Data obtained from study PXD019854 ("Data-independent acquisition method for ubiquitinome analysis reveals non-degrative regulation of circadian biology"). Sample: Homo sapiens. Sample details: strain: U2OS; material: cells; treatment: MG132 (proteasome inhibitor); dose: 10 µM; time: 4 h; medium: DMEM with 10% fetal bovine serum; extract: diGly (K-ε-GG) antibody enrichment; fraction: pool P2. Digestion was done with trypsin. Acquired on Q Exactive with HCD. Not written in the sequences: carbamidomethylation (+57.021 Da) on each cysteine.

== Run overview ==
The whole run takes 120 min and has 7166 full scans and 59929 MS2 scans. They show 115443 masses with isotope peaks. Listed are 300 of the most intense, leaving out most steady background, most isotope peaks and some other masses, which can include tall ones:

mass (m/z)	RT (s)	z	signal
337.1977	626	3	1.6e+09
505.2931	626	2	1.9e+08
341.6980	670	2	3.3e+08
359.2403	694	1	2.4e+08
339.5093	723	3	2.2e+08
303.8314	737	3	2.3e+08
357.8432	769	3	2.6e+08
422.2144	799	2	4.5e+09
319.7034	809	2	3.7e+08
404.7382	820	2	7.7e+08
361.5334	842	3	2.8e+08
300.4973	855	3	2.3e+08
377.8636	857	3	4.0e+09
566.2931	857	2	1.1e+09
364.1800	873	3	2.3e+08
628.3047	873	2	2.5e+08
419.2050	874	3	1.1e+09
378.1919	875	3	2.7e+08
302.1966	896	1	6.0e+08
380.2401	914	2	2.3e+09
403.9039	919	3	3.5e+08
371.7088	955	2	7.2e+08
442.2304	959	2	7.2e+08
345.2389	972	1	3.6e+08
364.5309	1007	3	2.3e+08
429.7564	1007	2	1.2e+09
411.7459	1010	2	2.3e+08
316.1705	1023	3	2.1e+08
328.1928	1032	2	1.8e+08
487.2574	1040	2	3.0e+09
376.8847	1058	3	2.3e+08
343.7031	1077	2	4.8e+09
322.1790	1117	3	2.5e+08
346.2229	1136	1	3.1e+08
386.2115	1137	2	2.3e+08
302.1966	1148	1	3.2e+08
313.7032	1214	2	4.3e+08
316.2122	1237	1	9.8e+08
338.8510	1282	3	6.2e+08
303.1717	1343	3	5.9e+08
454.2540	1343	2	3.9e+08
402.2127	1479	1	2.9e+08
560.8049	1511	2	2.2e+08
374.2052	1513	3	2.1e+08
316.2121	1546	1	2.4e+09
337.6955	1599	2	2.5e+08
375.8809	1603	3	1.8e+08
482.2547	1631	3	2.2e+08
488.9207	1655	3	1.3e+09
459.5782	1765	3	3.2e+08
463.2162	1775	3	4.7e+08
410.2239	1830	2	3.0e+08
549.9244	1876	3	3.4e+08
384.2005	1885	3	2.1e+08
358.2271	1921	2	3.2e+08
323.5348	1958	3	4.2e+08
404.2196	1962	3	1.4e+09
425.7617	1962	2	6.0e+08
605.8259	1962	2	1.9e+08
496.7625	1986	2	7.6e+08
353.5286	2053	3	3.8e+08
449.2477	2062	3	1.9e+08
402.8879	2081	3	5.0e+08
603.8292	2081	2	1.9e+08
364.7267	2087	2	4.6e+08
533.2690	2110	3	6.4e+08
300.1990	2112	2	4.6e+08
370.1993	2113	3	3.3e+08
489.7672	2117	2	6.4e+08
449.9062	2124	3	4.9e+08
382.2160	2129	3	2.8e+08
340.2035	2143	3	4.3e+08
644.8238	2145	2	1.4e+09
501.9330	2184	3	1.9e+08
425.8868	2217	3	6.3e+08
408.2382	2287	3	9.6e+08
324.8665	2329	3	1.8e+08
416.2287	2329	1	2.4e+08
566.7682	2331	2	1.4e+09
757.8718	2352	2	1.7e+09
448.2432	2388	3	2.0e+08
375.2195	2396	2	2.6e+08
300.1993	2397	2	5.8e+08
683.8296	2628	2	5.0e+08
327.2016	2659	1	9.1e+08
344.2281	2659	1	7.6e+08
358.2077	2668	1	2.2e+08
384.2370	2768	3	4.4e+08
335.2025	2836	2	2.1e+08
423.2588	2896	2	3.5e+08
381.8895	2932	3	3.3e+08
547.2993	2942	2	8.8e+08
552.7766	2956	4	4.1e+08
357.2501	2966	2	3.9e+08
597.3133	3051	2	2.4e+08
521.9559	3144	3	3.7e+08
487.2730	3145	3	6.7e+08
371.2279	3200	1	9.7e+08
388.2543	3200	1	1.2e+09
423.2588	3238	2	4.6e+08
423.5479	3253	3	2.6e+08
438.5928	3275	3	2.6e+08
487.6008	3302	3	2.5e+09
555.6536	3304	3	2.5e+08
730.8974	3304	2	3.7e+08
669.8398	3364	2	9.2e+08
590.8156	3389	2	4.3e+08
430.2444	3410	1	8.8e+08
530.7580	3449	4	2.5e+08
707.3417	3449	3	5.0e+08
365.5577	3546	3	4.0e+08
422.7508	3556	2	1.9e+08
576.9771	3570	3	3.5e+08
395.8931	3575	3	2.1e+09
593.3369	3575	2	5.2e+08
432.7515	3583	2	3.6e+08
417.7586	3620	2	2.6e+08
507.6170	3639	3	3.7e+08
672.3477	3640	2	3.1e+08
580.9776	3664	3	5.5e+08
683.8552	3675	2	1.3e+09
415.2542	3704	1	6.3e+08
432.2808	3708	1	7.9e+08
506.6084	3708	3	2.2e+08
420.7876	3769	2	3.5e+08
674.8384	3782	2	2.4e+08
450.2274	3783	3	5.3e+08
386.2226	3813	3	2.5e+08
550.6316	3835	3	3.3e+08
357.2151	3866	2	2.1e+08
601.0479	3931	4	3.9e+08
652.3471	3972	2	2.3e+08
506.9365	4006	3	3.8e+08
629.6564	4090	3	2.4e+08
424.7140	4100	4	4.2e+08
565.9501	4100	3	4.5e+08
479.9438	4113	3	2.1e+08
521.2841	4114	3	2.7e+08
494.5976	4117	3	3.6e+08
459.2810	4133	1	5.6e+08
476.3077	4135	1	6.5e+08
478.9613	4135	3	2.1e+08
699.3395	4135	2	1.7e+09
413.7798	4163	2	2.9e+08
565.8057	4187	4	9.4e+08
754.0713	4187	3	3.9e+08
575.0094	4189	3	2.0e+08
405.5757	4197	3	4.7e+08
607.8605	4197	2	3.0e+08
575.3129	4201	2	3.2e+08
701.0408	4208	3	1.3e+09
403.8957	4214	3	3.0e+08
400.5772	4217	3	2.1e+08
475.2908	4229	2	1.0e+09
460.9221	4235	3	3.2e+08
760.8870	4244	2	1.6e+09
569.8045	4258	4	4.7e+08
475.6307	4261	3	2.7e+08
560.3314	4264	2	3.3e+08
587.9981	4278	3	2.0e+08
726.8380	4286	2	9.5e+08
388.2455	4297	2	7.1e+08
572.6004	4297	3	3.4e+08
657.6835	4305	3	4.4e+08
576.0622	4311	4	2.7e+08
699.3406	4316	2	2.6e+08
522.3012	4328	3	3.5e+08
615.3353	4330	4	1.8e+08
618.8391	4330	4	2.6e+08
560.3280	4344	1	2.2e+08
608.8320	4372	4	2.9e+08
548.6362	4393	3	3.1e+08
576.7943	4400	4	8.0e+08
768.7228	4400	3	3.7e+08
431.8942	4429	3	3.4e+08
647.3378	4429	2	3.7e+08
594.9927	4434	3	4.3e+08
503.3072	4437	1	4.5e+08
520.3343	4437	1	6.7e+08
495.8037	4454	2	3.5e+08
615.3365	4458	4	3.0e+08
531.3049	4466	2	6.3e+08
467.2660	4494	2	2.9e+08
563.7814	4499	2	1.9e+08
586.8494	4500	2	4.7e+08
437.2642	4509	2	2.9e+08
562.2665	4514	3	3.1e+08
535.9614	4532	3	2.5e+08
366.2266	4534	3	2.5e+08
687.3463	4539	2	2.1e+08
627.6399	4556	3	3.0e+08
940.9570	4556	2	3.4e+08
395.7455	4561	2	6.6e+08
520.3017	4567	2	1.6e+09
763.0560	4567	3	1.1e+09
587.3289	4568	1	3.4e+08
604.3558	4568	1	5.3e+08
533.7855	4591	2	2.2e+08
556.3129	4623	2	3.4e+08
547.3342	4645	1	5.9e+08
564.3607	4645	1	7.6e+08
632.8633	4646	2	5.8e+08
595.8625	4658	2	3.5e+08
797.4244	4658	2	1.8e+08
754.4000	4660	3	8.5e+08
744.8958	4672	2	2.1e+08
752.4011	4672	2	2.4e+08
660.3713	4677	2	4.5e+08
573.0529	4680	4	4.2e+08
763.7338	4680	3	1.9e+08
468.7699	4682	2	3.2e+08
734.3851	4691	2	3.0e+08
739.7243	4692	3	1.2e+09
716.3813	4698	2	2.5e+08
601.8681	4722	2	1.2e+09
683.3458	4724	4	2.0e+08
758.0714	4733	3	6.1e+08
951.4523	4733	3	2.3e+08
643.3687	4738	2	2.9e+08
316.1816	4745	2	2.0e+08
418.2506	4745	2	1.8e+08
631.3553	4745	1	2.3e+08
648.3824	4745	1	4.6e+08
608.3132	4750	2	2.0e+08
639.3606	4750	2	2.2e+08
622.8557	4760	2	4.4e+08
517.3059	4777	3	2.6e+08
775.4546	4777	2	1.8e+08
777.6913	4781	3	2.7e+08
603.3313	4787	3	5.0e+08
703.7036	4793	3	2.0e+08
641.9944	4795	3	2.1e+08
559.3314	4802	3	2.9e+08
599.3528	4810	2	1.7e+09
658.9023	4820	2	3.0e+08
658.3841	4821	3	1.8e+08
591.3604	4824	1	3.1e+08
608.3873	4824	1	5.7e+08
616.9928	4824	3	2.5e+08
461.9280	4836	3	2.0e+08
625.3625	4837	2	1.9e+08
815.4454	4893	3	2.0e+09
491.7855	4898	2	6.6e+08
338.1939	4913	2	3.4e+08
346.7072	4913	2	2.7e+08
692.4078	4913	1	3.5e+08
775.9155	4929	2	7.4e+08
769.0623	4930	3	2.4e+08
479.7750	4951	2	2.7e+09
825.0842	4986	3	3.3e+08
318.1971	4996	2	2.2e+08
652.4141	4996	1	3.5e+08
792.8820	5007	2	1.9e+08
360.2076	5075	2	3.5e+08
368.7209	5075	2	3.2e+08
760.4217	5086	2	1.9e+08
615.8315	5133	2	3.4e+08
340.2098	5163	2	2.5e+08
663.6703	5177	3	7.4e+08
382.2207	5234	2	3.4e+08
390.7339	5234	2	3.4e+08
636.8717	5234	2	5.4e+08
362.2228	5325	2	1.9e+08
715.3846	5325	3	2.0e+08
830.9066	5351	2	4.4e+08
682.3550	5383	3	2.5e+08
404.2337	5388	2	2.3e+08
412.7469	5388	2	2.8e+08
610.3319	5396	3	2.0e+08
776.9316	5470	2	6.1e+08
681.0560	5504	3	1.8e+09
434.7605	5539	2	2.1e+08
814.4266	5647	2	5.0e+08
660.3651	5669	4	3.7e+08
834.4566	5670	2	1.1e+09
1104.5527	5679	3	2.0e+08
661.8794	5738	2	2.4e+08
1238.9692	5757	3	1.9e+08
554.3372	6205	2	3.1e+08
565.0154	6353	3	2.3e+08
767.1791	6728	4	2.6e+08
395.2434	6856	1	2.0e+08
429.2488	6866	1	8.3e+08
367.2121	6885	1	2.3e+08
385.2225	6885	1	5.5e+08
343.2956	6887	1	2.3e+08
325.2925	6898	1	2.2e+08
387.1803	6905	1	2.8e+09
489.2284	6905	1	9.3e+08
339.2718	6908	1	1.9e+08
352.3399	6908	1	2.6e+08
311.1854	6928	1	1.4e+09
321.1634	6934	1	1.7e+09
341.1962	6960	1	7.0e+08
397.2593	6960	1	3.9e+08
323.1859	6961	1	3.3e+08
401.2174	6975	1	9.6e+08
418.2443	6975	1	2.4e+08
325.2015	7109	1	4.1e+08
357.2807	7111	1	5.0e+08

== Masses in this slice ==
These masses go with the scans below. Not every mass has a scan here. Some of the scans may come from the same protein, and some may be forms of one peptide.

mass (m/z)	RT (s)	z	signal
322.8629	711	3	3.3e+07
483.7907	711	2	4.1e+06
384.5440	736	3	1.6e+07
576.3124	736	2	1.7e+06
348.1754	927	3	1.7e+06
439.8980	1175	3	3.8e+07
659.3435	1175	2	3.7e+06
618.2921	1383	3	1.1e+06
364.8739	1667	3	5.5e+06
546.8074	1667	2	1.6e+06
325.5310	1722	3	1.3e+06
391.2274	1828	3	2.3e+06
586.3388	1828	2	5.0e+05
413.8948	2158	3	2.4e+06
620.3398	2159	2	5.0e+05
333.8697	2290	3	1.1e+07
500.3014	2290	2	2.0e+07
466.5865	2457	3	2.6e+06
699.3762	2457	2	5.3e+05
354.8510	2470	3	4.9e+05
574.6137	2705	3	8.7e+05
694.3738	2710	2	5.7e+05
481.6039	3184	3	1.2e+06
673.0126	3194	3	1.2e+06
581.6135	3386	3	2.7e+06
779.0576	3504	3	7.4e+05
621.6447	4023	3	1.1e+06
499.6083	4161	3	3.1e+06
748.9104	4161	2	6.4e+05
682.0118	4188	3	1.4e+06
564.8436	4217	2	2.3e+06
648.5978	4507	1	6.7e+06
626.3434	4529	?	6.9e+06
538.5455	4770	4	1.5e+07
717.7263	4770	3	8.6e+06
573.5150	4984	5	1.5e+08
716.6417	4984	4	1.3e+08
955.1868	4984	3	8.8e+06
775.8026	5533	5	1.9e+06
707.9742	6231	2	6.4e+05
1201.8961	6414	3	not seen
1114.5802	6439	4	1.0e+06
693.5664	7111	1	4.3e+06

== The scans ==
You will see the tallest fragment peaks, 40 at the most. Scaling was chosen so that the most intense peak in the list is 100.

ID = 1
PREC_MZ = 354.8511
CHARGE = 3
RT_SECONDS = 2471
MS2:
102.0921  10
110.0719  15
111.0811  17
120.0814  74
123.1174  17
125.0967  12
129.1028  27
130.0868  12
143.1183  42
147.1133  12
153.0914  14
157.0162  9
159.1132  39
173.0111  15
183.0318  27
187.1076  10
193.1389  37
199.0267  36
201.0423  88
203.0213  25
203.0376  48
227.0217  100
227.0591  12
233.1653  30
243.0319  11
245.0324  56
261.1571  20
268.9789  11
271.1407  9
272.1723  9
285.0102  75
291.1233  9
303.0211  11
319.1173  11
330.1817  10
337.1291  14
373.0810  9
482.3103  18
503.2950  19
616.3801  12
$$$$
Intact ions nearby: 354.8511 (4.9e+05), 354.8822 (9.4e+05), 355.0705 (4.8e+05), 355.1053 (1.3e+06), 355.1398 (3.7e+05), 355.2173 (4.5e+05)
Peak annotations: none made
Match: no reliable match

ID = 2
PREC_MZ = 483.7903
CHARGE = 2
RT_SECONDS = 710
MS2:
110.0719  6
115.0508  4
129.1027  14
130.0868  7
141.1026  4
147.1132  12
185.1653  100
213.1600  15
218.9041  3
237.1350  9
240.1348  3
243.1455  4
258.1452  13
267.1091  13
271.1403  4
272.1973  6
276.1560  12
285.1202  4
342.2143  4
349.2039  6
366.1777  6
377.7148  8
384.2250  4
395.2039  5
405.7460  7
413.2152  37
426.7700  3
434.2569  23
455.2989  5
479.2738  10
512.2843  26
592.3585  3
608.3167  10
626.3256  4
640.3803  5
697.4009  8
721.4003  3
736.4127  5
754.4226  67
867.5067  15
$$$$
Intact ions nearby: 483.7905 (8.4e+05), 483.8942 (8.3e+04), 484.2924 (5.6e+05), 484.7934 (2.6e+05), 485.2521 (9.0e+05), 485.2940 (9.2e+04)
Peak annotations:
110.0719 Imm-H
129.1027 y1-H2O
130.0868 y1-NH3
147.1132 y1
185.1653 a2
213.1600 b2
237.1350 int VH
258.1452 y2-H2O
267.1091 int HE
276.1560 y2
342.2143 int K[GG]V
366.1777 int VHE
377.7148 y5++
395.2039 y3-H2O
413.2152 y3
434.2569 y6++
455.2989 b3
479.2738 int K[GG]VH
512.2843 y4
592.3585 int IK[GG]VH
608.3167 int K[GG]VHE
736.4127 y5-H2O
754.4226 y5
867.5067 y6
Match: VIK[GG]VHEK 99%
Protein: Signal peptidase complex catalytic subunit SEC11C (SEC11C, Q9BY50)

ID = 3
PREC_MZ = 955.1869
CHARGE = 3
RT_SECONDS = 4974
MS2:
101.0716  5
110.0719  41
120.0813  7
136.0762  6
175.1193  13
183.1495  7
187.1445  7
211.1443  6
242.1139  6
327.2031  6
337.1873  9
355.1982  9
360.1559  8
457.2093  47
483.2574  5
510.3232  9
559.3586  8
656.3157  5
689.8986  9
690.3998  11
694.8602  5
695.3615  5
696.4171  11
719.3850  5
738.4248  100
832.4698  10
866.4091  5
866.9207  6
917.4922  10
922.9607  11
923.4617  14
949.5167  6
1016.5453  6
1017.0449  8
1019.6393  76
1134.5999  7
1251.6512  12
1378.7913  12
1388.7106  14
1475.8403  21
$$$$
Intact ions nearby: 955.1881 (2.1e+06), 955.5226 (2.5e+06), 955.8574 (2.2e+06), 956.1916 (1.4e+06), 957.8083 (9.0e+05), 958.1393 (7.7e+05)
Peak annotations:
101.0716 Imm-Q
110.0719 Imm-H
120.0813 Imm-F
136.0762 Imm-Y
175.1193 y1
183.1495 a2
211.1443 b2
242.1139 int PGS
327.2031 a4
337.1873 b4-H2O
355.1982 b4
360.1559 int PFD
457.2093 int PPFD
483.2574 int PGSIQ
510.3232 y9++
559.3586 y5
689.8986 y12++
690.3998 y12++ 13C
694.8602 b13++
695.3615 b13++ 13C
696.4171 y6
738.4248 y13++
832.4698 b8
917.4922 y25+++
922.9607 b17++
923.4617 b17++ 13C
949.5167 precursor-NH3+++
1016.5453 y18++
1017.0449 y18++ 13C
1019.6393 y9
1134.5999 y20++
1251.6512 b12
1378.7913 y12
1388.7106 b13
1475.8403 y13
Match: LPGSIQHVYGAQHPPFDPLLHGTLLR 90%
Protein: TBC1 domain family member 22A (TBC1D22A, Q8WUA7)

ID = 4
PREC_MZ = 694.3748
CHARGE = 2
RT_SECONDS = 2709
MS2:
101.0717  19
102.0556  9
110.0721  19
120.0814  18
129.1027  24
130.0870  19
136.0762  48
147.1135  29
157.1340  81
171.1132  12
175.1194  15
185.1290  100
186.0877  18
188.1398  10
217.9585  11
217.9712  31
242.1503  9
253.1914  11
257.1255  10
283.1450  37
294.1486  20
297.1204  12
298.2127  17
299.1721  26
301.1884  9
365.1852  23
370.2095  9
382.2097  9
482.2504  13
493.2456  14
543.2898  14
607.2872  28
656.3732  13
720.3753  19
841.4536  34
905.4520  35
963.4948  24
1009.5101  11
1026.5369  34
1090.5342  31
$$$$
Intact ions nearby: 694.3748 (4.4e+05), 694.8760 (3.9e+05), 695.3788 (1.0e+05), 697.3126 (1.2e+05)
Peak annotations:
101.0717 Imm-Q
129.1027 y1-H2O
130.0870 y1-NH3
147.1135 y1
157.1340 a2
171.1132 int IG
185.1290 b2
186.0877 int GQ
242.1503 int QL
294.1486 y2
298.2127 b3
299.1721 int IGQ
301.1884 y3-CH4SO
365.1852 y3
493.2456 y4
543.2898 y5-CH4SO
607.2872 y5
656.3732 y6-CH4SO
720.3753 y6
841.4536 y8-CH4SO
905.4520 y8
1026.5369 y10-CH4SO
1090.5342 y10
Match: ALIGQGQLNQAM[Oxidation]K 99%
Protein: Signal recognition particle subunit SRP72 (SRP72, O76094)

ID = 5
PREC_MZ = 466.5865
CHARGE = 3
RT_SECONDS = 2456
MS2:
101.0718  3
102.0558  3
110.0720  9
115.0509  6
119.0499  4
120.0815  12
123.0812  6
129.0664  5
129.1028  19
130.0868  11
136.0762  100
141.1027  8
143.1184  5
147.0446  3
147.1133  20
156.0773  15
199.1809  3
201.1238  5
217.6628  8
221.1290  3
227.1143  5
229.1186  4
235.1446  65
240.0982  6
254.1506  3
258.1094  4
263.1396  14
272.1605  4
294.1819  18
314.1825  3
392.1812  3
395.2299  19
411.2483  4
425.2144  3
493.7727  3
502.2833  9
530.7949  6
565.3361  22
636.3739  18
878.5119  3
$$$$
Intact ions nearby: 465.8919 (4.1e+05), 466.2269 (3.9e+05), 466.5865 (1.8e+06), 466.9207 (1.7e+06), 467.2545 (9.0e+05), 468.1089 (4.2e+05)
Peak annotations:
101.0718 Imm-Q
102.0558 Imm-E
120.0815 Imm-F
129.0664 int AG
129.1028 y1-H2O
130.0868 y1-NH3
136.0762 Imm-Y
147.1133 y1
201.1238 int VE-CO
229.1186 int VE
235.1446 a2
240.0982 int EQ-H2O
254.1506 int GIT-H2O
258.1094 int EQ
263.1396 b2
272.1605 int GIT
294.1819 y2
314.1825 int K[GG]A
392.1812 b3
395.2299 y3
565.3361 y5
636.3739 y6
878.5119 y7
Match: YVEQK[GG]AGITFK 99%
Protein: ATP-dependent RNA helicase DDX50 (DDX50, Q9BQ39)

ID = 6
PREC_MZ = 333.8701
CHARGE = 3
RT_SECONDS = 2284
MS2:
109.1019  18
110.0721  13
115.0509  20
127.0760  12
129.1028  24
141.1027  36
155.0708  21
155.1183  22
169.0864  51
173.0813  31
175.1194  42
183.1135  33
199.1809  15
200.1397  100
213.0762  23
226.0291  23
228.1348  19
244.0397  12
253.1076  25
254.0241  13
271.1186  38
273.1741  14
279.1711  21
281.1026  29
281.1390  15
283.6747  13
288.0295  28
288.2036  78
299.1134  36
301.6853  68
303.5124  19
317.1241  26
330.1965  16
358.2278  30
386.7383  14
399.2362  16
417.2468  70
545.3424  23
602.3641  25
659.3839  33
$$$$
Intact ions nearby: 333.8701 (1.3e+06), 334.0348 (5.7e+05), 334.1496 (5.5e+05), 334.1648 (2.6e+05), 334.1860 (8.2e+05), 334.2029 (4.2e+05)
Peak annotations:
175.1194 y1
200.1397 a2
228.1348 b2
288.2036 y2
330.1965 y4++
386.7383 y5++
399.2362 y3-H2O
417.2468 y3
659.3839 y4
Match: NLIK[GG]ELR 99%
Protein: Proton-coupled zinc antiporter SLC30A1 (SLC30A1, Q9Y6M5)

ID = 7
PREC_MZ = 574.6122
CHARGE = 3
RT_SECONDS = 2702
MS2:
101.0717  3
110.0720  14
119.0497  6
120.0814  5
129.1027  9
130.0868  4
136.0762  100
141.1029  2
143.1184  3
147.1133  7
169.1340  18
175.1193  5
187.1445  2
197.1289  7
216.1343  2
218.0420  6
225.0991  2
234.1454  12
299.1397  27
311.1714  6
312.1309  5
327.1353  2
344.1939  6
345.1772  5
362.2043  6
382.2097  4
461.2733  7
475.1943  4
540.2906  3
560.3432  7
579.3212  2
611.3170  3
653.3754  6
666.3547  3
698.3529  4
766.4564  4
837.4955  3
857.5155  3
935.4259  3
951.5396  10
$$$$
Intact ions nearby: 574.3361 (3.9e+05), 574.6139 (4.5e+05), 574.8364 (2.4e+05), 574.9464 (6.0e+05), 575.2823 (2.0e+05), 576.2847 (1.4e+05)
Peak annotations:
101.0717 Imm-Q
110.0720 Imm-H
129.1027 y1-H2O
130.0868 y1-NH3
136.0762 Imm-Y
147.1133 y1
216.1343 y2-H2O
225.0991 int SH
234.1454 y2
299.1397 a2
312.1309 int SSH
327.1353 b2
344.1939 y3-H2O
345.1772 y3-NH3
362.2043 y3
461.2733 y4
475.1943 int YSSH
560.3432 y5
579.3212 y10-CH4SO++
611.3170 y10++
666.3547 y12-CH4SO++
698.3529 y12++
857.5155 y8-CH4SO
Match: YYSSHYM[Oxidation]TLVVQSK 99%
Protein: Nardilysin (NRDC, O43847)

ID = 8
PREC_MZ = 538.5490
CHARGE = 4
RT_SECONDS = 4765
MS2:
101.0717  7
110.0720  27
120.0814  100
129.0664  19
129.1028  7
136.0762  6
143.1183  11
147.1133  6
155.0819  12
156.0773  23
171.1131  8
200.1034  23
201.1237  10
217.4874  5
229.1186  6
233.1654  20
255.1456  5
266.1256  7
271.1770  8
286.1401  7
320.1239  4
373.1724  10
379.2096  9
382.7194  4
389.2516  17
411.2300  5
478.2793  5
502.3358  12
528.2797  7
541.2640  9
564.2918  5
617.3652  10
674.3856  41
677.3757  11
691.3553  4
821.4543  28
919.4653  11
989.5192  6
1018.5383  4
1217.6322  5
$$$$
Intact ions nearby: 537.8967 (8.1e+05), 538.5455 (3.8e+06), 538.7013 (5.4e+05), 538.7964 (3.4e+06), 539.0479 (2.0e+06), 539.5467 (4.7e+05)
Peak annotations:
101.0717 a2
110.0720 Imm-H
120.0814 Imm-F
129.0664 b2
129.1028 y1-H2O
143.1183 int AV-CO
147.1133 y1
171.1131 int AV
200.1034 b3
201.1237 int LD-CO
229.1186 int LD
266.1256 int GAH
286.1401 int GLD
320.1239 int FGD
373.1724 int SGLD
379.2096 int GAHL
389.2516 y2
411.2300 y6++
502.3358 y3
528.2797 int GDLK[GG]
541.2640 int PASGLD
564.2918 b7
617.3652 y4
674.3856 y5
677.3757 b8
821.4543 y6
989.5192 b12
1217.6322 b14
Match: AGAVGAHLPASGLDIFGDLK[GG]K 90%
Protein: Signal peptidase complex catalytic subunit SEC11C (SEC11C, Q9BY50)

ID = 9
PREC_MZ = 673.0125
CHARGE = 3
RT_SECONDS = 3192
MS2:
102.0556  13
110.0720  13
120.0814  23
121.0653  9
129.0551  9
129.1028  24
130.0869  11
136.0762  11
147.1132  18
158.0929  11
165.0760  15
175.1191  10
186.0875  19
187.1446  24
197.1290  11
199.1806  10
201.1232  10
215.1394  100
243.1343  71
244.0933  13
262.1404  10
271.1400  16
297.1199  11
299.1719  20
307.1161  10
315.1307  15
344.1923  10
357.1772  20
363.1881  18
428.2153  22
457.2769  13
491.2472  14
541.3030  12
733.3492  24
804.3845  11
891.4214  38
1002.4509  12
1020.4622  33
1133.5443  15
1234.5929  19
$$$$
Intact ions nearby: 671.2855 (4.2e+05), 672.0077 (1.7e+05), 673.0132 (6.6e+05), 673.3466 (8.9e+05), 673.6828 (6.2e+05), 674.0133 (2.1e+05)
Peak annotations:
102.0556 Imm-E
129.1028 y1-H2O
130.0869 y1-NH3
147.1132 y1
158.0929 int NA-CO
186.0875 int NA
215.1394 a2
243.1343 b2
244.0933 int EN
262.1404 y2
297.1199 int ENA-H2O
299.1719 int NAL
315.1307 int ENA
344.1923 int K[GG]T
357.1772 b3
363.1881 y3
428.2153 b4
457.2769 int LK[GG]T
491.2472 y4
541.3030 b5
733.3492 y6
804.3845 y7
891.4214 y8
1002.4509 y9-H2O
1020.4622 y9
1133.5443 y10
1234.5929 y11
Match: IENALK[GG]TIESANQQTDK 99%
Protein: Signal recognition particle subunit SRP72 (SRP72, O76094)

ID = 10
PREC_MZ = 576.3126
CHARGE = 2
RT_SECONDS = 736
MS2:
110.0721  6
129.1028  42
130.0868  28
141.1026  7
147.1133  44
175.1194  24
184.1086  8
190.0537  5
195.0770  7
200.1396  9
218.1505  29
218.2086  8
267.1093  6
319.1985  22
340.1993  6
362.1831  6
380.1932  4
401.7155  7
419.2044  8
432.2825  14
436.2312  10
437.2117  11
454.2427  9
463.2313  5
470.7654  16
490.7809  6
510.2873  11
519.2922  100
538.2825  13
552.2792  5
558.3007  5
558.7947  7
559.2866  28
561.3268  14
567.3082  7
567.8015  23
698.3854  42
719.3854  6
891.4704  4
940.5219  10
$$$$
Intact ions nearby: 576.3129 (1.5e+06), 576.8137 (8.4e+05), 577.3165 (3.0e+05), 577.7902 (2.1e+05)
Peak annotations:
110.0721 Imm-H
129.1028 y1-H2O
130.0868 y1-NH3
147.1133 y1
184.1086 a2
195.0770 b2-NH3
200.1396 y2-H2O
218.1505 y2
267.1093 int HE
319.1985 y3
340.1993 int PK[GG]
362.1831 int HEL-H2O
380.1932 int HEL
432.2825 y4
436.2312 b3-H2O
437.2117 b3-NH3
454.2427 b3
470.7654 y7++
510.2873 y8-H2O++
519.2922 y8++
561.3268 y5
567.3082 precursor-H2O++
567.8015 precursor-NH3++
698.3854 y6
719.3854 int PK[GG]HEL
940.5219 y7
Match: NPK[GG]HELTAK 99%
Protein: Endoplasmic reticulum protein SC65 (P3H4, Q92791)

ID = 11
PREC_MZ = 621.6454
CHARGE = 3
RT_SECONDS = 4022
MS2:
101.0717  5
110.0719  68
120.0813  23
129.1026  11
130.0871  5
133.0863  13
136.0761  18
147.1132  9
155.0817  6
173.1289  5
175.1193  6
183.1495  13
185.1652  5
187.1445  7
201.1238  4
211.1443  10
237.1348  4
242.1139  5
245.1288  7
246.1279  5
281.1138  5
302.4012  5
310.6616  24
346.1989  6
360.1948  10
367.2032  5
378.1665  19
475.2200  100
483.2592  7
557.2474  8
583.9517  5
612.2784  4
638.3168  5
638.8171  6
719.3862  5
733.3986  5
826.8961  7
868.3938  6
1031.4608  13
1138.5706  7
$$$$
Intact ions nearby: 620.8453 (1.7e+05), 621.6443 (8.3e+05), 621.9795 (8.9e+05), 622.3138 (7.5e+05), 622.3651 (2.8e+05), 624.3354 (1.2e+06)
Relative to scan 3, this peptide measures about 1000.62 Da lighter. Recurring here: scan 3's b2. Moved by the same mass, divided by the ion's charge: scan 3's y12 to 378.1665 (y3 here), y13 to 475.2200 (y4 here), y25+++ to 583.9517 (y16+++ here).
Peak annotations:
101.0717 Imm-Q
110.0719 Imm-H
120.0813 Imm-F
136.0761 Imm-Y
155.0817 int PG
173.1289 int SI-CO
183.1495 a2
201.1238 int SI
211.1443 b2
237.1348 int HV
242.1139 int PGS
245.1288 int PF
281.1138 y2
367.2032 b7++
378.1665 y3
475.2200 y4
483.2592 int PGSIQ
583.9517 y16+++
612.2784 y5
733.3986 b7
826.8961 y15++
868.3938 y8
1031.4608 y9
Match: LPGSIQHVYGAQHPPFD 99%
Protein: TBC1 domain family member 22A (TBC1D22A, Q8WUA7)

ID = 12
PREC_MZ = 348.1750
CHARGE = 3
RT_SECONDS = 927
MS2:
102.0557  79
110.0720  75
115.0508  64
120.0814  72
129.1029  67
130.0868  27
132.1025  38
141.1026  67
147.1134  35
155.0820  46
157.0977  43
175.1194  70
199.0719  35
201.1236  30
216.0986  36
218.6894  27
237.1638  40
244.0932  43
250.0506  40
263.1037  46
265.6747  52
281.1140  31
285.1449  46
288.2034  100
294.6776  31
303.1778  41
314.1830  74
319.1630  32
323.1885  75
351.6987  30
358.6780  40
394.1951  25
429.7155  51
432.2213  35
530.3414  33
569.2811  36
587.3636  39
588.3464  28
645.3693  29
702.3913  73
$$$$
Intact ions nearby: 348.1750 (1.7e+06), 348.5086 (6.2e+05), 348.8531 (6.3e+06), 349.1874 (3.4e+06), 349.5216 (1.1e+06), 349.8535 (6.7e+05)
Peak annotations:
102.0557 Imm-E
110.0720 Imm-H
120.0814 Imm-F
157.0977 a2
175.1194 y1
285.1449 y4++
303.1778 y2
319.1630 y8+++
358.6780 y5++
394.1951 y6++
429.7155 y7++
432.2213 y3
569.2811 y4
Match: SPAAFHEQR 99%
Protein: Myocardin-related transcription factor A (MRTFA, Q969V6)

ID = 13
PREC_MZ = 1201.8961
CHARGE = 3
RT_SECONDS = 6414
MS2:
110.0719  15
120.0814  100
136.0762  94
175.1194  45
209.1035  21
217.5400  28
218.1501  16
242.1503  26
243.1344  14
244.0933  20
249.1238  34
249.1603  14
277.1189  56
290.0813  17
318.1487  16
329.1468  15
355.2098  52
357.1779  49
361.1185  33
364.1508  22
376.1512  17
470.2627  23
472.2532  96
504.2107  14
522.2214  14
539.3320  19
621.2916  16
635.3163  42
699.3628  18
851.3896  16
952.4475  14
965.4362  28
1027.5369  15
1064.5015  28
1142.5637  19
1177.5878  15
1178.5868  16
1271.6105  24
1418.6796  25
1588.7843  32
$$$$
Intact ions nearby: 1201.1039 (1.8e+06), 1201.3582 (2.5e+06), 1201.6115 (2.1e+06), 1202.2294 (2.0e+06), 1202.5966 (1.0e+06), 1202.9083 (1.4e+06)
Peak annotations:
110.0719 Imm-H
120.0814 Imm-F
136.0762 Imm-Y
209.1035 int HA
218.1501 y2
242.1503 int LQ
249.1238 a2
277.1189 b2
290.0813 int CE
318.1487 int AVM[Oxidation]
329.1468 int QEA
355.2098 y3
361.1185 int EAC
364.1508 b3
504.2107 b5-H2O
522.2214 b5
539.3320 y5
621.2916 b6
699.3628 y6
952.4475 b9
1027.5369 y9
1142.5637 y10
1271.6105 y11
1418.6796 y12
1588.7843 y14
Match: FQ[Deamidated]SSAVM[Oxidation]ALQEACEAYLVGLFEDTNLCAIHAK 85%
Protein: Histone H3.1 (H3C1, P68431)

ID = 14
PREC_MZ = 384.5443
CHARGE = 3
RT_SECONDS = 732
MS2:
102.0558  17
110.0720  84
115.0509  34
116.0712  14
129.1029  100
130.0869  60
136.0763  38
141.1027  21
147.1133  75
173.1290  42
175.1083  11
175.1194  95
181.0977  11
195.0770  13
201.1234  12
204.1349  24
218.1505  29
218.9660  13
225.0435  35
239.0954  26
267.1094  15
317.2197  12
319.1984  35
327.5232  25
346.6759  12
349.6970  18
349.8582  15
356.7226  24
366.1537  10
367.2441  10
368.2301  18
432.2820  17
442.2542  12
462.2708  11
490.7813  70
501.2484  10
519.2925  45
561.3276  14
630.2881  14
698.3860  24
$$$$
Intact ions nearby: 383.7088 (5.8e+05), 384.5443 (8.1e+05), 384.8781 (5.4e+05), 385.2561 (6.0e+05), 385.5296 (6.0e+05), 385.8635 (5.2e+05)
The same neutral mass as scan 10, in a different charge state and at about the same time. Recurring here: scan 10's y1, y2, y3, y4, y5, y6 and y8++.
Peak annotations:
102.0558 Imm-E
110.0720 Imm-H
129.1029 y1-H2O
130.0869 y1-NH3
147.1133 y1
195.0770 b2-NH3
201.1234 y2-NH3
218.1505 y2
319.1984 y3
349.6970 y6++
432.2820 y4
519.2925 y8++
561.3276 y5
698.3860 y6
Match: NPK[GG]HELTAK 99%
Protein: Endoplasmic reticulum protein SC65 (P3H4, Q92791)

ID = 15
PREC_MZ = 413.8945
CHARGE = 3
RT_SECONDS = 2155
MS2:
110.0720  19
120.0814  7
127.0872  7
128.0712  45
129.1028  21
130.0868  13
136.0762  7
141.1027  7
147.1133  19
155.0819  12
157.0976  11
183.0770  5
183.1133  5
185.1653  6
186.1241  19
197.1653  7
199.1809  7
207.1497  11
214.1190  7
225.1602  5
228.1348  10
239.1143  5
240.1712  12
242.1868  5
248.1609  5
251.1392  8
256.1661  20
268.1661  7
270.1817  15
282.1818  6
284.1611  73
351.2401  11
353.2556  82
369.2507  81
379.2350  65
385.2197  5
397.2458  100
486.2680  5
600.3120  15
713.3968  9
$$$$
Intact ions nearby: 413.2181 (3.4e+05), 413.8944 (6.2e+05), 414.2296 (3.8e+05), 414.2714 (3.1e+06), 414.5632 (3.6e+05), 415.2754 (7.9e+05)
Peak annotations:
110.0720 Imm-H
129.1028 y1-H2O
130.0868 y1-NH3
147.1133 y1
183.0770 b2-H2O
248.1609 y2
385.2197 y3
486.2680 y4
600.3120 y5
713.3968 y6
Match: EALNVINTHTK 90%
Protein: Signal recognition particle subunit SRP72 (SRP72, O76094)

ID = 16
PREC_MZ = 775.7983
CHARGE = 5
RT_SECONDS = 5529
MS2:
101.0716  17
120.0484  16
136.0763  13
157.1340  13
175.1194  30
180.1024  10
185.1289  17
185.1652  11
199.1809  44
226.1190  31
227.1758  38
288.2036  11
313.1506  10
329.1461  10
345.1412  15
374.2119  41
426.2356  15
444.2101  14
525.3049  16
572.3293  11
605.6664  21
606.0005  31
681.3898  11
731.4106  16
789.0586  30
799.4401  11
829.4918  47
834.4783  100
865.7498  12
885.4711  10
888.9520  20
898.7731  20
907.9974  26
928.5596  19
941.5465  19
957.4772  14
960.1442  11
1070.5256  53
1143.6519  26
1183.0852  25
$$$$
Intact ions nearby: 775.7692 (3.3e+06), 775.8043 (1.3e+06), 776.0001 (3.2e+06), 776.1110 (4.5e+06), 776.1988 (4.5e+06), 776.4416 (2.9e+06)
Peak annotations: none made
Match: no peptide assigned

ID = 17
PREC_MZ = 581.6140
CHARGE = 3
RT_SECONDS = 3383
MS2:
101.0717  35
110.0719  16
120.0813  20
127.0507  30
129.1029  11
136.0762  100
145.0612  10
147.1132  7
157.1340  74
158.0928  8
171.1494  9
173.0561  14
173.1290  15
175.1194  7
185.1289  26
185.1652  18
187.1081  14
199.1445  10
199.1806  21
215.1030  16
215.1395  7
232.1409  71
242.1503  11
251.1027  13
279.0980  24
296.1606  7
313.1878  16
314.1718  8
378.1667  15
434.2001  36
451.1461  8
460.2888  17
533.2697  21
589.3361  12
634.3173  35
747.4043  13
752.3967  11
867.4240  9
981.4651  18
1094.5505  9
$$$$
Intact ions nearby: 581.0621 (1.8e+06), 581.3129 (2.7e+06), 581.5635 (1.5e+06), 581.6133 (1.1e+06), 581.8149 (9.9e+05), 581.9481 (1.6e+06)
Peak annotations:
129.1029 y1-H2O
136.0762 Imm-Y
145.0612 a2
147.1132 y1
173.0561 b2
314.1718 int DVV
378.1667 int YDV
451.1461 b4
460.2888 y3
589.3361 y4
752.3967 y5
867.4240 y6
981.4651 y7
1094.5505 y8
Match: GDYDVVINDYEK[GG]AK 99%
Protein: Exocyst complex component 2 (EXOC2, Q96KP1)

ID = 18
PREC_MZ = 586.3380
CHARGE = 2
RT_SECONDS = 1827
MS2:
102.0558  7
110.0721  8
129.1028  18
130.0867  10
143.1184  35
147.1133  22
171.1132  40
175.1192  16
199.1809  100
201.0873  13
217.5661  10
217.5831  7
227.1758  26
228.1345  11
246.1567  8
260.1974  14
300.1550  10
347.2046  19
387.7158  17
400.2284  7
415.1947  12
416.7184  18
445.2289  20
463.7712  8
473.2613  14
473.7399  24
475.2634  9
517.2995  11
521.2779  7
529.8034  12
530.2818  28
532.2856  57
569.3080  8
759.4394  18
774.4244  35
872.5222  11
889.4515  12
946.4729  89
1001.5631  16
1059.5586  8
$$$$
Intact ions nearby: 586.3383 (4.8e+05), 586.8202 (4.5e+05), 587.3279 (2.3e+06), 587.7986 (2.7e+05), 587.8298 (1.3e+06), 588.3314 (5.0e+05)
Peak annotations:
102.0558 Imm-E
129.1028 y1-H2O
130.0867 y1-NH3
143.1184 a2
147.1133 y1
171.1132 b2
260.1974 y2
300.1550 b3
517.2995 y4
759.4394 y5
872.5222 y6
1001.5631 y7
Match: VAELK[GG]QELK 99%
Protein: Myocardin-related transcription factor A (MRTFA, Q969V6)

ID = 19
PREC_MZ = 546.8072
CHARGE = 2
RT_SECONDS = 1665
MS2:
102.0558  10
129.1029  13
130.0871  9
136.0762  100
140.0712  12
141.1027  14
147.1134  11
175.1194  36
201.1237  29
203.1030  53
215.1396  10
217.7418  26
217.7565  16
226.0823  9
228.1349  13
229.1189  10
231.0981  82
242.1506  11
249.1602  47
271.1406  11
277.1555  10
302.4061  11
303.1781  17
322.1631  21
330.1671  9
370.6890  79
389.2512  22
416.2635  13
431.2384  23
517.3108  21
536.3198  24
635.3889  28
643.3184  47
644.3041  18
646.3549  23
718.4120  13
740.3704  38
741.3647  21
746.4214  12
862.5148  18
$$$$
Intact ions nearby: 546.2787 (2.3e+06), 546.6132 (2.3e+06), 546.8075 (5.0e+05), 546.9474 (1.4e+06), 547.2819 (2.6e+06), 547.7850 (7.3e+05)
Peak annotations:
102.0558 Imm-E
129.1029 y1-H2O
130.0871 y1-NH3
147.1134 y1
203.1030 a2
231.0981 b2
330.1671 b3
389.2512 y2
536.3198 y3
635.3889 y4
746.4214 y5-NH3
862.5148 y6
Match: TEVQVFK[GG]K 99%
Protein: Exocyst complex component 2 (EXOC2, Q96KP1)

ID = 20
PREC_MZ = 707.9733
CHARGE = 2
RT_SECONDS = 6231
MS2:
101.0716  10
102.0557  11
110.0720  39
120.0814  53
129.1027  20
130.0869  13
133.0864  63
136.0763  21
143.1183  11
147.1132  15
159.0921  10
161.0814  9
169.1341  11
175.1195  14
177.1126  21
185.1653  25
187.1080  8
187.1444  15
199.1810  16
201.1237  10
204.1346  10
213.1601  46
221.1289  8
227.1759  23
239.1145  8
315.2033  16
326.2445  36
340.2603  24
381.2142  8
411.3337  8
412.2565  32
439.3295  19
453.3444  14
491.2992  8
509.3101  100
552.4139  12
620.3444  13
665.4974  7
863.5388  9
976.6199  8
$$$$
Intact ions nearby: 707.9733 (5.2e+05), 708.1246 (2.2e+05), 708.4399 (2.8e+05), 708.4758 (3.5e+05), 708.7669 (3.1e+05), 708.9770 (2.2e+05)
Peak annotations:
101.0716 Imm-Q
129.1027 y1-H2O
130.0869 y1-NH3
147.1132 y1
185.1653 a2
199.1810 int LL-CO
201.1237 y2-NH3
213.1601 b2
227.1759 int LL
315.2033 y3
326.2445 b3
340.2603 int LLL
411.3337 a4
412.2565 y4
439.3295 b4
453.3444 int LLLL
509.3101 y5
552.4139 b5
620.3444 y6-NH3
665.4974 b6
863.5388 y8
976.6199 y9
Match: VLLLLLLQPPPAK 99%
Protein: 40-kDa huntingtin-associated protein (F8A1, P23610)

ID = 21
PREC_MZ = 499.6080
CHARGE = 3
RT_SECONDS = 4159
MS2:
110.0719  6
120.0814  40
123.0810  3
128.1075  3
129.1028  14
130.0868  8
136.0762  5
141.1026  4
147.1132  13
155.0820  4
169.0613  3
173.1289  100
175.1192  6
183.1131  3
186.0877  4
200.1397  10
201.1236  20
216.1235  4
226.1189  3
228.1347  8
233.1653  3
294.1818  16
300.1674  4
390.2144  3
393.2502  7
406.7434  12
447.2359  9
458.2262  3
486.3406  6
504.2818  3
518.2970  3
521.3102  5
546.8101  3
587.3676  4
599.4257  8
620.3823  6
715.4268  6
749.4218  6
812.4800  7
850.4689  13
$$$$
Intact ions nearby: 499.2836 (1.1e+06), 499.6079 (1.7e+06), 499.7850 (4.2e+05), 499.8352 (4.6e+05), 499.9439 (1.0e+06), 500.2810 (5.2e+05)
Peak annotations:
120.0814 Imm-F
129.1028 y1-H2O
130.0868 y1-NH3
147.1132 y1
173.1289 a2
183.1131 b2-H2O
200.1397 int VQ-CO
201.1236 b2
228.1347 int VQ
294.1818 y2
300.1674 int GK[GG]
393.2502 y3
447.2359 int FGK[GG]
458.2262 int TEVQ
504.2818 y4-NH3
521.3102 y4
546.8101 y8++
620.3823 y5
749.4218 y6
850.4689 y7
Match: SLFGK[GG]TEVQVFK 99%
Protein: Exocyst complex component 2 (EXOC2, Q96KP1)

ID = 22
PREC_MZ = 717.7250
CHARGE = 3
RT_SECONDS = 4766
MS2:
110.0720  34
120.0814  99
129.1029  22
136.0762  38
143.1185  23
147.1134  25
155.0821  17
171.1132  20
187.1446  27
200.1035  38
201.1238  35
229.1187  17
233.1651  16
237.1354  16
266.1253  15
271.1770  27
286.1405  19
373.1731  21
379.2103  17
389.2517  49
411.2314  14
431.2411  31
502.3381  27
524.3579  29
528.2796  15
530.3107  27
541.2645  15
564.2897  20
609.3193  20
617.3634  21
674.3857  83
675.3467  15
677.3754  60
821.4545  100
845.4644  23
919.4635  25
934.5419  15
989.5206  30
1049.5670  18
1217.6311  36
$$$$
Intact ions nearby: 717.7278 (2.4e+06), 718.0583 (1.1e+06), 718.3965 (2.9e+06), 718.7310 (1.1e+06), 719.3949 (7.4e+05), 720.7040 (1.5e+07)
Same neutral mass as scan 8, in a different charge state and at about the same time. Shared peaks include that scan's b14, y1, y2, y3, y4, y5, y6 and y6++.
Peak annotations:
110.0720 Imm-H
120.0814 Imm-F
129.1029 y1-H2O
143.1185 int AV-CO
147.1134 y1
171.1132 int AV
200.1035 b3
201.1238 int LD-CO
229.1187 int LD
266.1253 int GAH
286.1405 int GLD
373.1731 int SGLD
379.2103 int GAHL
389.2517 y2
411.2314 y6++
502.3381 y3
528.2796 int GDLK[GG]
541.2645 int PASGLD
564.2897 b7
609.3193 b14++
617.3634 y4
674.3857 y5
677.3754 b8
821.4545 y6
845.4644 b10
934.5419 y7
989.5206 b12
1049.5670 y8
1217.6311 b14
Match: AGAVGAHLPASGLDIFGDLK[GG]K 99%
Protein: Signal peptidase complex catalytic subunit SEC11C (SEC11C, Q9BY50)

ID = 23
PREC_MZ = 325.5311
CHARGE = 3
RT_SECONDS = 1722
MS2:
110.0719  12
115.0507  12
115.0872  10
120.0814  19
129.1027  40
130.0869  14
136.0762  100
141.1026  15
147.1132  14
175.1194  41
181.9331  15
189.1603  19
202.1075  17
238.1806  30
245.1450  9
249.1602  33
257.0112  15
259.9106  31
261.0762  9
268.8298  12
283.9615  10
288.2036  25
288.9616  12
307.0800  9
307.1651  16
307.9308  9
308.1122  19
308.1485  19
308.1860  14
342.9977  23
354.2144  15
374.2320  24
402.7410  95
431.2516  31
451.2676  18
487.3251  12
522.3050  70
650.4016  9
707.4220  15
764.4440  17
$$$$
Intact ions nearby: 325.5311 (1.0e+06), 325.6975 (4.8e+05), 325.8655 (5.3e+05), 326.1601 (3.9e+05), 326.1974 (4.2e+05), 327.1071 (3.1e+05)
Peak annotations:
136.0762 Imm-Y
175.1194 y1
288.2036 y2
431.2516 y6++
451.2676 y3
522.3050 y4
764.4440 y5
Match: IPK[GG]AYIR 98%
Protein: Nardilysin (NRDC, O43847)

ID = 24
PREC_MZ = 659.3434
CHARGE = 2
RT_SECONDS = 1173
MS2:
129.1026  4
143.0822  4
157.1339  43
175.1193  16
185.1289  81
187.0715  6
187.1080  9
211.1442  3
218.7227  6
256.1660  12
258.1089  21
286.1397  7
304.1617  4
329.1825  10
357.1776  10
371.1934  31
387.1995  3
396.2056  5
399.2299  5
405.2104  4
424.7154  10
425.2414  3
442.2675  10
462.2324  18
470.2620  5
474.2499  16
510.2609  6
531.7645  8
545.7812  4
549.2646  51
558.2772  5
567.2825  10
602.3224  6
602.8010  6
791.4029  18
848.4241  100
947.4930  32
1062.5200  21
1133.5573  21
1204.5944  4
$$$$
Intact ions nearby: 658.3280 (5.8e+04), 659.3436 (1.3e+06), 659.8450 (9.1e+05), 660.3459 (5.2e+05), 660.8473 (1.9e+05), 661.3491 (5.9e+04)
Peak annotations:
143.0822 int AA
157.1339 a2
175.1193 y1
185.1289 b2
187.0715 int AD
256.1660 b3
258.1089 int AAD
286.1397 int ADV
304.1617 y2
357.1776 int AADV
371.1934 b4
387.1995 y3-H2O
396.2056 y6++
405.2104 y3
424.7154 y7++
442.2675 a5
462.2324 y4
470.2620 b5
474.2499 y8++
531.7645 y9++
549.2646 y5
558.2772 y10-H2O++
567.2825 y10++
602.8010 y11++
791.4029 y6
848.4241 y7
947.4930 y8
1062.5200 y9
1133.5573 y10
1204.5944 y11
Match: LAADVGK[GG]SGTER 99%
Protein: ADP/ATP translocase 3 (SLC25A6, P12236)

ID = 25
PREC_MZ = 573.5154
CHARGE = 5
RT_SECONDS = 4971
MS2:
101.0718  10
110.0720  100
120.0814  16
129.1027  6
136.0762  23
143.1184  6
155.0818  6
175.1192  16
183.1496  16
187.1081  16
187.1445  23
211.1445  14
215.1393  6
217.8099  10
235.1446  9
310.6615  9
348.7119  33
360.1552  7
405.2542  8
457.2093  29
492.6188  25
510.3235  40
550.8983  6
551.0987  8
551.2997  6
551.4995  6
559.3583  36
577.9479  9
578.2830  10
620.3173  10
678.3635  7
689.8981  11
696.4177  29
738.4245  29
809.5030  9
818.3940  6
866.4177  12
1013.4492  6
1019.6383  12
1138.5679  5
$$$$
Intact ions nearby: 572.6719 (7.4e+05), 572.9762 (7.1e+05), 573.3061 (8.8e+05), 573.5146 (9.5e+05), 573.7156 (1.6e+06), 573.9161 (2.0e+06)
Same neutral mass as scan 3, in a different charge state and at about the same time. Shared peaks include that scan's b2, y1, y5, y6, y9, y9++, y12++ and y13++.
Peak annotations:
101.0718 Imm-Q
110.0720 Imm-H
120.0814 Imm-F
136.0762 Imm-Y
155.0818 int PG
175.1192 y1
183.1496 a2
187.1445 int TL-CO
211.1445 b2
215.1393 int TL
348.7119 y6++
360.1552 int PFD
405.2542 y7++
457.2093 int PPFD
492.6188 y13+++
510.3235 y9++
550.8983 y25^5
551.0987 y25^5 13C
551.2997 y25^5 13C2
551.4995 y25^5 13C3
559.3583 y5
620.3173 int PGSIQH
689.8981 y12++
696.4177 y6
738.4245 y13++
809.5030 y7
1019.6383 y9
Match: LPGSIQHVYGAQHPPFDPLLHGTLLR 90%
Protein: TBC1 domain family member 22A (TBC1D22A, Q8WUA7)

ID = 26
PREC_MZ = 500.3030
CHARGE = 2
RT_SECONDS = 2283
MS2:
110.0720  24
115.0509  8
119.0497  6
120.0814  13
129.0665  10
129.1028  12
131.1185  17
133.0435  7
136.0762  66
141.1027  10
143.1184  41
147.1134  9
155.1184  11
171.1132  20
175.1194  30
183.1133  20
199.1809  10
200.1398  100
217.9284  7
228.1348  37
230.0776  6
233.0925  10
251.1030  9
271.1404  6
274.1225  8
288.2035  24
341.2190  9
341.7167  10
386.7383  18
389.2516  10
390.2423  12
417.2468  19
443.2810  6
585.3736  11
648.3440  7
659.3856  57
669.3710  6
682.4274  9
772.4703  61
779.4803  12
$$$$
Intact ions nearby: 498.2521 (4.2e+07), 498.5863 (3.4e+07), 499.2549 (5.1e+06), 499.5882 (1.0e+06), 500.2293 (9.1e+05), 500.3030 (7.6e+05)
The same neutral mass as scan 6, at another charge and at about the same time. Recurring here: scan 6's b2, y1, y2, y3, y4 and y5++.
Peak annotations:
175.1194 y1
200.1398 a2
228.1348 b2
288.2035 y2
341.2190 b3
386.7383 y5++
417.2468 y3
443.2810 y6++
659.3856 y4
772.4703 y5
Match: NLIK[GG]ELR 99%
Protein: Proton-coupled zinc antiporter SLC30A1 (SLC30A1, Q9Y6M5)

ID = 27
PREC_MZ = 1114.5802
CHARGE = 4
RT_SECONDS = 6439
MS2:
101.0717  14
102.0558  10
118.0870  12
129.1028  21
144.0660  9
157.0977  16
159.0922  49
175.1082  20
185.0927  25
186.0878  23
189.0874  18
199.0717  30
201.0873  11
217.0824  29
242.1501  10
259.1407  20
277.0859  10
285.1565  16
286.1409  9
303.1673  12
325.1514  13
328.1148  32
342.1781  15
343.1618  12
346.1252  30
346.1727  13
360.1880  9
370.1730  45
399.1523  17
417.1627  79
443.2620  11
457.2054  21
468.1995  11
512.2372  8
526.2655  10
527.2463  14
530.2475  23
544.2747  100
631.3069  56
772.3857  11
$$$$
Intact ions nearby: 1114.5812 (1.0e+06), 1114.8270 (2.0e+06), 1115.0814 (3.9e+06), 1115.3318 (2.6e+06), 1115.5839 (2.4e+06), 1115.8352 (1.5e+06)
Peak annotations:
101.0717 Imm-Q
102.0558 Imm-E
118.0870 y1
157.0977 y2-H2O
159.0922 Imm-W
175.1082 y2
185.0927 int SP
186.0878 int GQ
189.0874 a2
199.0717 b2-H2O
201.0873 int EA
217.0824 b2
242.1501 int LQ
277.0859 int EM[Oxidation]
285.1565 y3-H2O
286.1409 y3-NH3
303.1673 y3
328.1148 b3-H2O
342.1781 y4-H2O
343.1618 y4-NH3
346.1252 b3
360.1880 y4
370.1730 int PSGQ
399.1523 b4-H2O
417.1627 b4
443.2620 int IK[GG]S
512.2372 b5-H2O
526.2655 y6-H2O
527.2463 y6-NH3
530.2475 b5
544.2747 y6
631.3069 y7
772.3857 b6
Match: DTEAIK[GG]SLQVEM[Oxidation]WPLLTAEQNHLLHLVLQETISPSGQGV 90%
Protein: 40-kDa huntingtin-associated protein (F8A1, P23610)

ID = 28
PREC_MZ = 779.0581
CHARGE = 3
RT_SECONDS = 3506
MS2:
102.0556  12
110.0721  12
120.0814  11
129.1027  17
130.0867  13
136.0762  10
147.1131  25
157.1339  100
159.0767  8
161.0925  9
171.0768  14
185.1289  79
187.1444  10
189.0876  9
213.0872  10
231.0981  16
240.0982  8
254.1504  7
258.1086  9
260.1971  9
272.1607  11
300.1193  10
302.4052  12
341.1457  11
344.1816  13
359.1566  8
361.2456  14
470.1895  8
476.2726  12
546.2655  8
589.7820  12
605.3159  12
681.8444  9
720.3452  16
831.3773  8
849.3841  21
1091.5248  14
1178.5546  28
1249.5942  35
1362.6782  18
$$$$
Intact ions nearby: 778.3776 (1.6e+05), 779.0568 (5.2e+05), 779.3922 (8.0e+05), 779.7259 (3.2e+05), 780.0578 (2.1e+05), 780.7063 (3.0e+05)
Peak annotations:
102.0556 Imm-E
129.1027 y1-H2O
130.0867 y1-NH3
147.1131 y1
157.1339 a2
159.0767 int AS
161.0925 int ST-CO
171.0768 int ST-H2O
185.1289 b2
189.0876 int ST
213.0872 int TE-H2O
231.0981 int TE
240.0982 int EQ-H2O
254.1504 b3-H2O
258.1086 int EQ
260.1971 y2
272.1607 b3
341.1457 int TEQ-H2O
344.1816 int TEL
359.1566 int TEQ
361.2456 y3
476.2726 y4
546.2655 y8++
589.7820 y9++
605.3159 y5
681.8444 y11++
720.3452 y6
831.3773 y7-H2O
849.3841 y7
1091.5248 y8
1178.5546 y9
1249.5942 y10
1362.6782 y11
Match: LASTEQTELLASK[GG]EDEDTIK 99%
Protein: CDK5 regulatory subunit-associated protein 2 (CDK5RAP2, Q96SN8)

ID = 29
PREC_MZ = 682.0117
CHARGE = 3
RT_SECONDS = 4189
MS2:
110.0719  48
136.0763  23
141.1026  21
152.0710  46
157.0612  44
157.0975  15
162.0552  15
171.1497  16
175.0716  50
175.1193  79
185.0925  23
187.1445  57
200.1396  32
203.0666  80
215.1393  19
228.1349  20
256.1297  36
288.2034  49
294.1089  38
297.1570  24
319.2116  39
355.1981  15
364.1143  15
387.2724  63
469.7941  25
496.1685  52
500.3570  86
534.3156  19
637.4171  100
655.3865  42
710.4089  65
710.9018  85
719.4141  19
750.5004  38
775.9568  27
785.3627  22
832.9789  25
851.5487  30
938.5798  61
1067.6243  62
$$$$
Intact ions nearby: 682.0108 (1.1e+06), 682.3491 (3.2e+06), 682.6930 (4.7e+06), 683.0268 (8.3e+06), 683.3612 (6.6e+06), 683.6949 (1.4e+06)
Peak annotations:
136.0763 Imm-Y
157.0975 a2
175.1193 y1
185.0925 b2
228.1349 a3
256.1297 b3
355.1981 b4
785.3627 y6
Match: SPAVITGLYDK[GG]CSYISR 90%
Protein: Pappalysin-1 (PAPPA, Q13219)

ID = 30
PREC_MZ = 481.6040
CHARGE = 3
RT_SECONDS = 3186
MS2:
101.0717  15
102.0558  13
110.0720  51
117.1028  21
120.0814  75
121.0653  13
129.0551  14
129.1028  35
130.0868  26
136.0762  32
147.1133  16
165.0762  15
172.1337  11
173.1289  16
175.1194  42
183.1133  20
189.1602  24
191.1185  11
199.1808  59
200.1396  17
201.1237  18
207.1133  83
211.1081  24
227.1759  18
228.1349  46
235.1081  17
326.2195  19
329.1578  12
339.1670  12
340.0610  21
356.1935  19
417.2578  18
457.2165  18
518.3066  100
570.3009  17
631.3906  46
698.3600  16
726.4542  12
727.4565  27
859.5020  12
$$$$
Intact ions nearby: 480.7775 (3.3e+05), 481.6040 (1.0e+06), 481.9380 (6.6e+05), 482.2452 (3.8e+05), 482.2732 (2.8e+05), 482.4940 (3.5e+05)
Peak annotations:
101.0717 Imm-Q
102.0558 Imm-E
175.1194 y1
200.1396 a2
211.1081 b2-NH3
228.1349 b2
339.1670 b3-NH3
356.1935 b3
417.2578 y2
518.3066 y3
631.3906 y4
859.5020 y6
Match: VQQVEDLLTK[GG]R 99%
Protein: CDK5 regulatory subunit-associated protein 2 (CDK5RAP2, Q96SN8)

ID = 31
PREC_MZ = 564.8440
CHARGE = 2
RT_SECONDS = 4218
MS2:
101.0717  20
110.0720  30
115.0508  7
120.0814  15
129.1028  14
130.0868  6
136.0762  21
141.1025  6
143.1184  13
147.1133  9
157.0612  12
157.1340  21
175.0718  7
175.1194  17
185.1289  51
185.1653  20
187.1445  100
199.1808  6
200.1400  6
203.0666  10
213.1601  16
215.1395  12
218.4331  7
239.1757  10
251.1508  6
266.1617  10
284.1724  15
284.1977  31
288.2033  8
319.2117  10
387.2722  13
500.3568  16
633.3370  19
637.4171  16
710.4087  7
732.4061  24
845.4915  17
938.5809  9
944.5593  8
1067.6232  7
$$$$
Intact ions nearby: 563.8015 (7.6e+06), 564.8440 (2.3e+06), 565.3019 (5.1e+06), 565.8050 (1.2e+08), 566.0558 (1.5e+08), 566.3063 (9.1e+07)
Peak annotations:
110.0720 Imm-H
120.0814 Imm-F
129.1028 y1-H2O
130.0868 y1-NH3
147.1133 y1
157.1340 a2
185.1289 b2
266.1617 y2-H2O
284.1724 y2
284.1977 b3
633.3370 y5
732.4061 y6
845.4915 y7
944.5593 y8
Match: LAVLVTTFHK 99%
Protein: Protein S100-A2 (S100A2, P29034)

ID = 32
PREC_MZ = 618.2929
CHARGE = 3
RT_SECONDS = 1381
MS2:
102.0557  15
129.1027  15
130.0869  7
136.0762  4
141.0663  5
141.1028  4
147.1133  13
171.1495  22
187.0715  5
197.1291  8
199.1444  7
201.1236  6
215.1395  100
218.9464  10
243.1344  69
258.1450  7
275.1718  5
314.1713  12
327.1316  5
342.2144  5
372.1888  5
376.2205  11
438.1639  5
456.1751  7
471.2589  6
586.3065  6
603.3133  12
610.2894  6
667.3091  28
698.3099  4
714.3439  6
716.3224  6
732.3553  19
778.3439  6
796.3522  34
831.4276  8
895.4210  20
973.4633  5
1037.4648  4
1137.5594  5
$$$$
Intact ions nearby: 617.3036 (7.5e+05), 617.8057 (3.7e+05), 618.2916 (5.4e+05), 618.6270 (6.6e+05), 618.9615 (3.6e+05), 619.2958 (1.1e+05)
Peak annotations:
102.0557 Imm-E
129.1027 y1-H2O
130.0869 y1-NH3
147.1133 y1
187.0715 int AD
215.1395 a2
243.1344 b2
258.1450 y2-NH3
275.1718 y2
314.1713 b3
342.2144 int K[GG]V
372.1888 int EK[GG]
376.2205 y3
471.2589 int EK[GG]V
603.3133 y6-CH4SO
610.2894 y5
667.3091 y6
732.3553 y7-CH4SO
778.3439 y7-H2O
796.3522 y7
831.4276 y8-CH4SO
895.4210 y8
1137.5594 y9
Match: LEADGTEK[GG]VEGSM[Oxidation]TQK 99%
Protein: Exocyst complex component 2 (EXOC2, Q96KP1)

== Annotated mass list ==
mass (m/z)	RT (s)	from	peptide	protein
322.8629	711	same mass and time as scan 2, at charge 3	VIK[GG]VHEK	SEC11C
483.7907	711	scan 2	VIK[GG]VHEK	SEC11C
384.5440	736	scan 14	NPK[GG]HELTAK	P3H4
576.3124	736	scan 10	NPK[GG]HELTAK	P3H4
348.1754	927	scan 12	SPAAFHEQR	MRTFA
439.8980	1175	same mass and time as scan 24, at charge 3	LAADVGK[GG]SGTER	SLC25A6
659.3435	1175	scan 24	LAADVGK[GG]SGTER	SLC25A6
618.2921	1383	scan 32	LEADGTEK[GG]VEGSM[Oxidation]TQK	EXOC2
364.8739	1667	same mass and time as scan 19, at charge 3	TEVQVFK[GG]K	EXOC2
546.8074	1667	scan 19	TEVQVFK[GG]K	EXOC2
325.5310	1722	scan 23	IPK[GG]AYIR	NRDC
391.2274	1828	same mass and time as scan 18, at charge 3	VAELK[GG]QELK	MRTFA
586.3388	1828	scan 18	VAELK[GG]QELK	MRTFA
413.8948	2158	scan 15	EALNVINTHTK	SRP72
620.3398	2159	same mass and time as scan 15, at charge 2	EALNVINTHTK	SRP72
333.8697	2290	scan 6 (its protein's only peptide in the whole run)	NLIK[GG]ELR	SLC30A1 (rests on one peptide)
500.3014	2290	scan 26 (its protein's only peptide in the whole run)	NLIK[GG]ELR	SLC30A1 (rests on one peptide)
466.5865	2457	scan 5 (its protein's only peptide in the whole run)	YVEQK[GG]AGITFK	DDX50 (rests on one peptide)
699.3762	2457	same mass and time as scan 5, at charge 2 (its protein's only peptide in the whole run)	YVEQK[GG]AGITFK	DDX50 (rests on one peptide)
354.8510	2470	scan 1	unlabelled	-
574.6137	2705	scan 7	YYSSHYM[Oxidation]TLVVQSK	NRDC
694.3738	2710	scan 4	ALIGQGQLNQAM[Oxidation]K	SRP72
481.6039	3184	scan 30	VQQVEDLLTK[GG]R	CDK5RAP2
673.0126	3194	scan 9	IENALK[GG]TIESANQQTDK	SRP72
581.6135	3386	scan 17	GDYDVVINDYEK[GG]AK	EXOC2
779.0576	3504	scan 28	LASTEQTELLASK[GG]EDEDTIK	CDK5RAP2
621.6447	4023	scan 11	LPGSIQHVYGAQHPPFD	TBC1D22A
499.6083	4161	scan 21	SLFGK[GG]TEVQVFK	EXOC2
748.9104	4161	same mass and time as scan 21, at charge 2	SLFGK[GG]TEVQVFK	EXOC2
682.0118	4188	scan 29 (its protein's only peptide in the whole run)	SPAVITGLYDK[GG]CSYISR	PAPPA (rests on one peptide)
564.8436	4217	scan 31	LAVLVTTFHK	S100A2
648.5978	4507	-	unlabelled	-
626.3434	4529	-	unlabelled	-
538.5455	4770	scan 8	AGAVGAHLPASGLDIFGDLK[GG]K	SEC11C
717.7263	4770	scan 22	AGAVGAHLPASGLDIFGDLK[GG]K	SEC11C
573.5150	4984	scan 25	LPGSIQHVYGAQHPPFDPLLHGTLLR	TBC1D22A
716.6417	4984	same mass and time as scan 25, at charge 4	LPGSIQHVYGAQHPPFDPLLHGTLLR	TBC1D22A
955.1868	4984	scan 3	LPGSIQHVYGAQHPPFDPLLHGTLLR	TBC1D22A
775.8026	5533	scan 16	unlabelled	-
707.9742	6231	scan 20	VLLLLLLQPPPAK	F8A1
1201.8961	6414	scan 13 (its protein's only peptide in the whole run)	FQ[Deamidated]SSAVM[Oxidation]ALQEACEAYLVGLFEDTNLCAIHAK	H3C1 (rests on one peptide)
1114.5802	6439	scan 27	DTEAIK[GG]SLQVEM[Oxidation]WPLLTAEQNHLLHLVLQETISPSGQGV	F8A1
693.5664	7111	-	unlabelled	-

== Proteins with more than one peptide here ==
- Scans 2, 8 and 22: 2 peptides of Signal peptidase complex catalytic subunit SEC11C (SEC11C, Q9BY50). These scans cover residues 4-24 and 110-116 of its 192 residues.
- Scans 3, 11 and 25: 2 peptides of TBC1 domain family member 22A (TBC1D22A, Q8WUA7). These scans cover residues 18-43 of its 517 residues.
- Scans 4, 9 and 15: 3 peptides of Signal recognition particle subunit SRP72 (SRP72, O76094). These scans cover residues 63-73, 94-110 and 185-197 of its 671 residues.
- Scans 7 and 23: 2 peptides of Nardilysin (NRDC, O43847). These scans cover residues 373-386 and 701-707 of its 1151 residues.
- Scans 12 and 18: 2 peptides of Myocardin-related transcription factor A (MRTFA, Q969V6). These scans cover residues 6-14 and 352-360 of its 931 residues.
- Scans 17, 19, 21 and 32: 4 peptides of Exocyst complex component 2 (EXOC2, Q96KP1). These scans cover residues 226-241 and 297-323 of its 924 residues.
- Scans 20 and 27: 2 peptides of 40-kDa huntingtin-associated protein (F8A1, P23610). These scans cover residues 274-286 and 333-371 of its 371 residues.
- Scans 28 and 30: 2 peptides of CDK5 regulatory subunit-associated protein 2 (CDK5RAP2, Q96SN8). These scans cover residues 153-163 and 695-714 of its 1893 residues.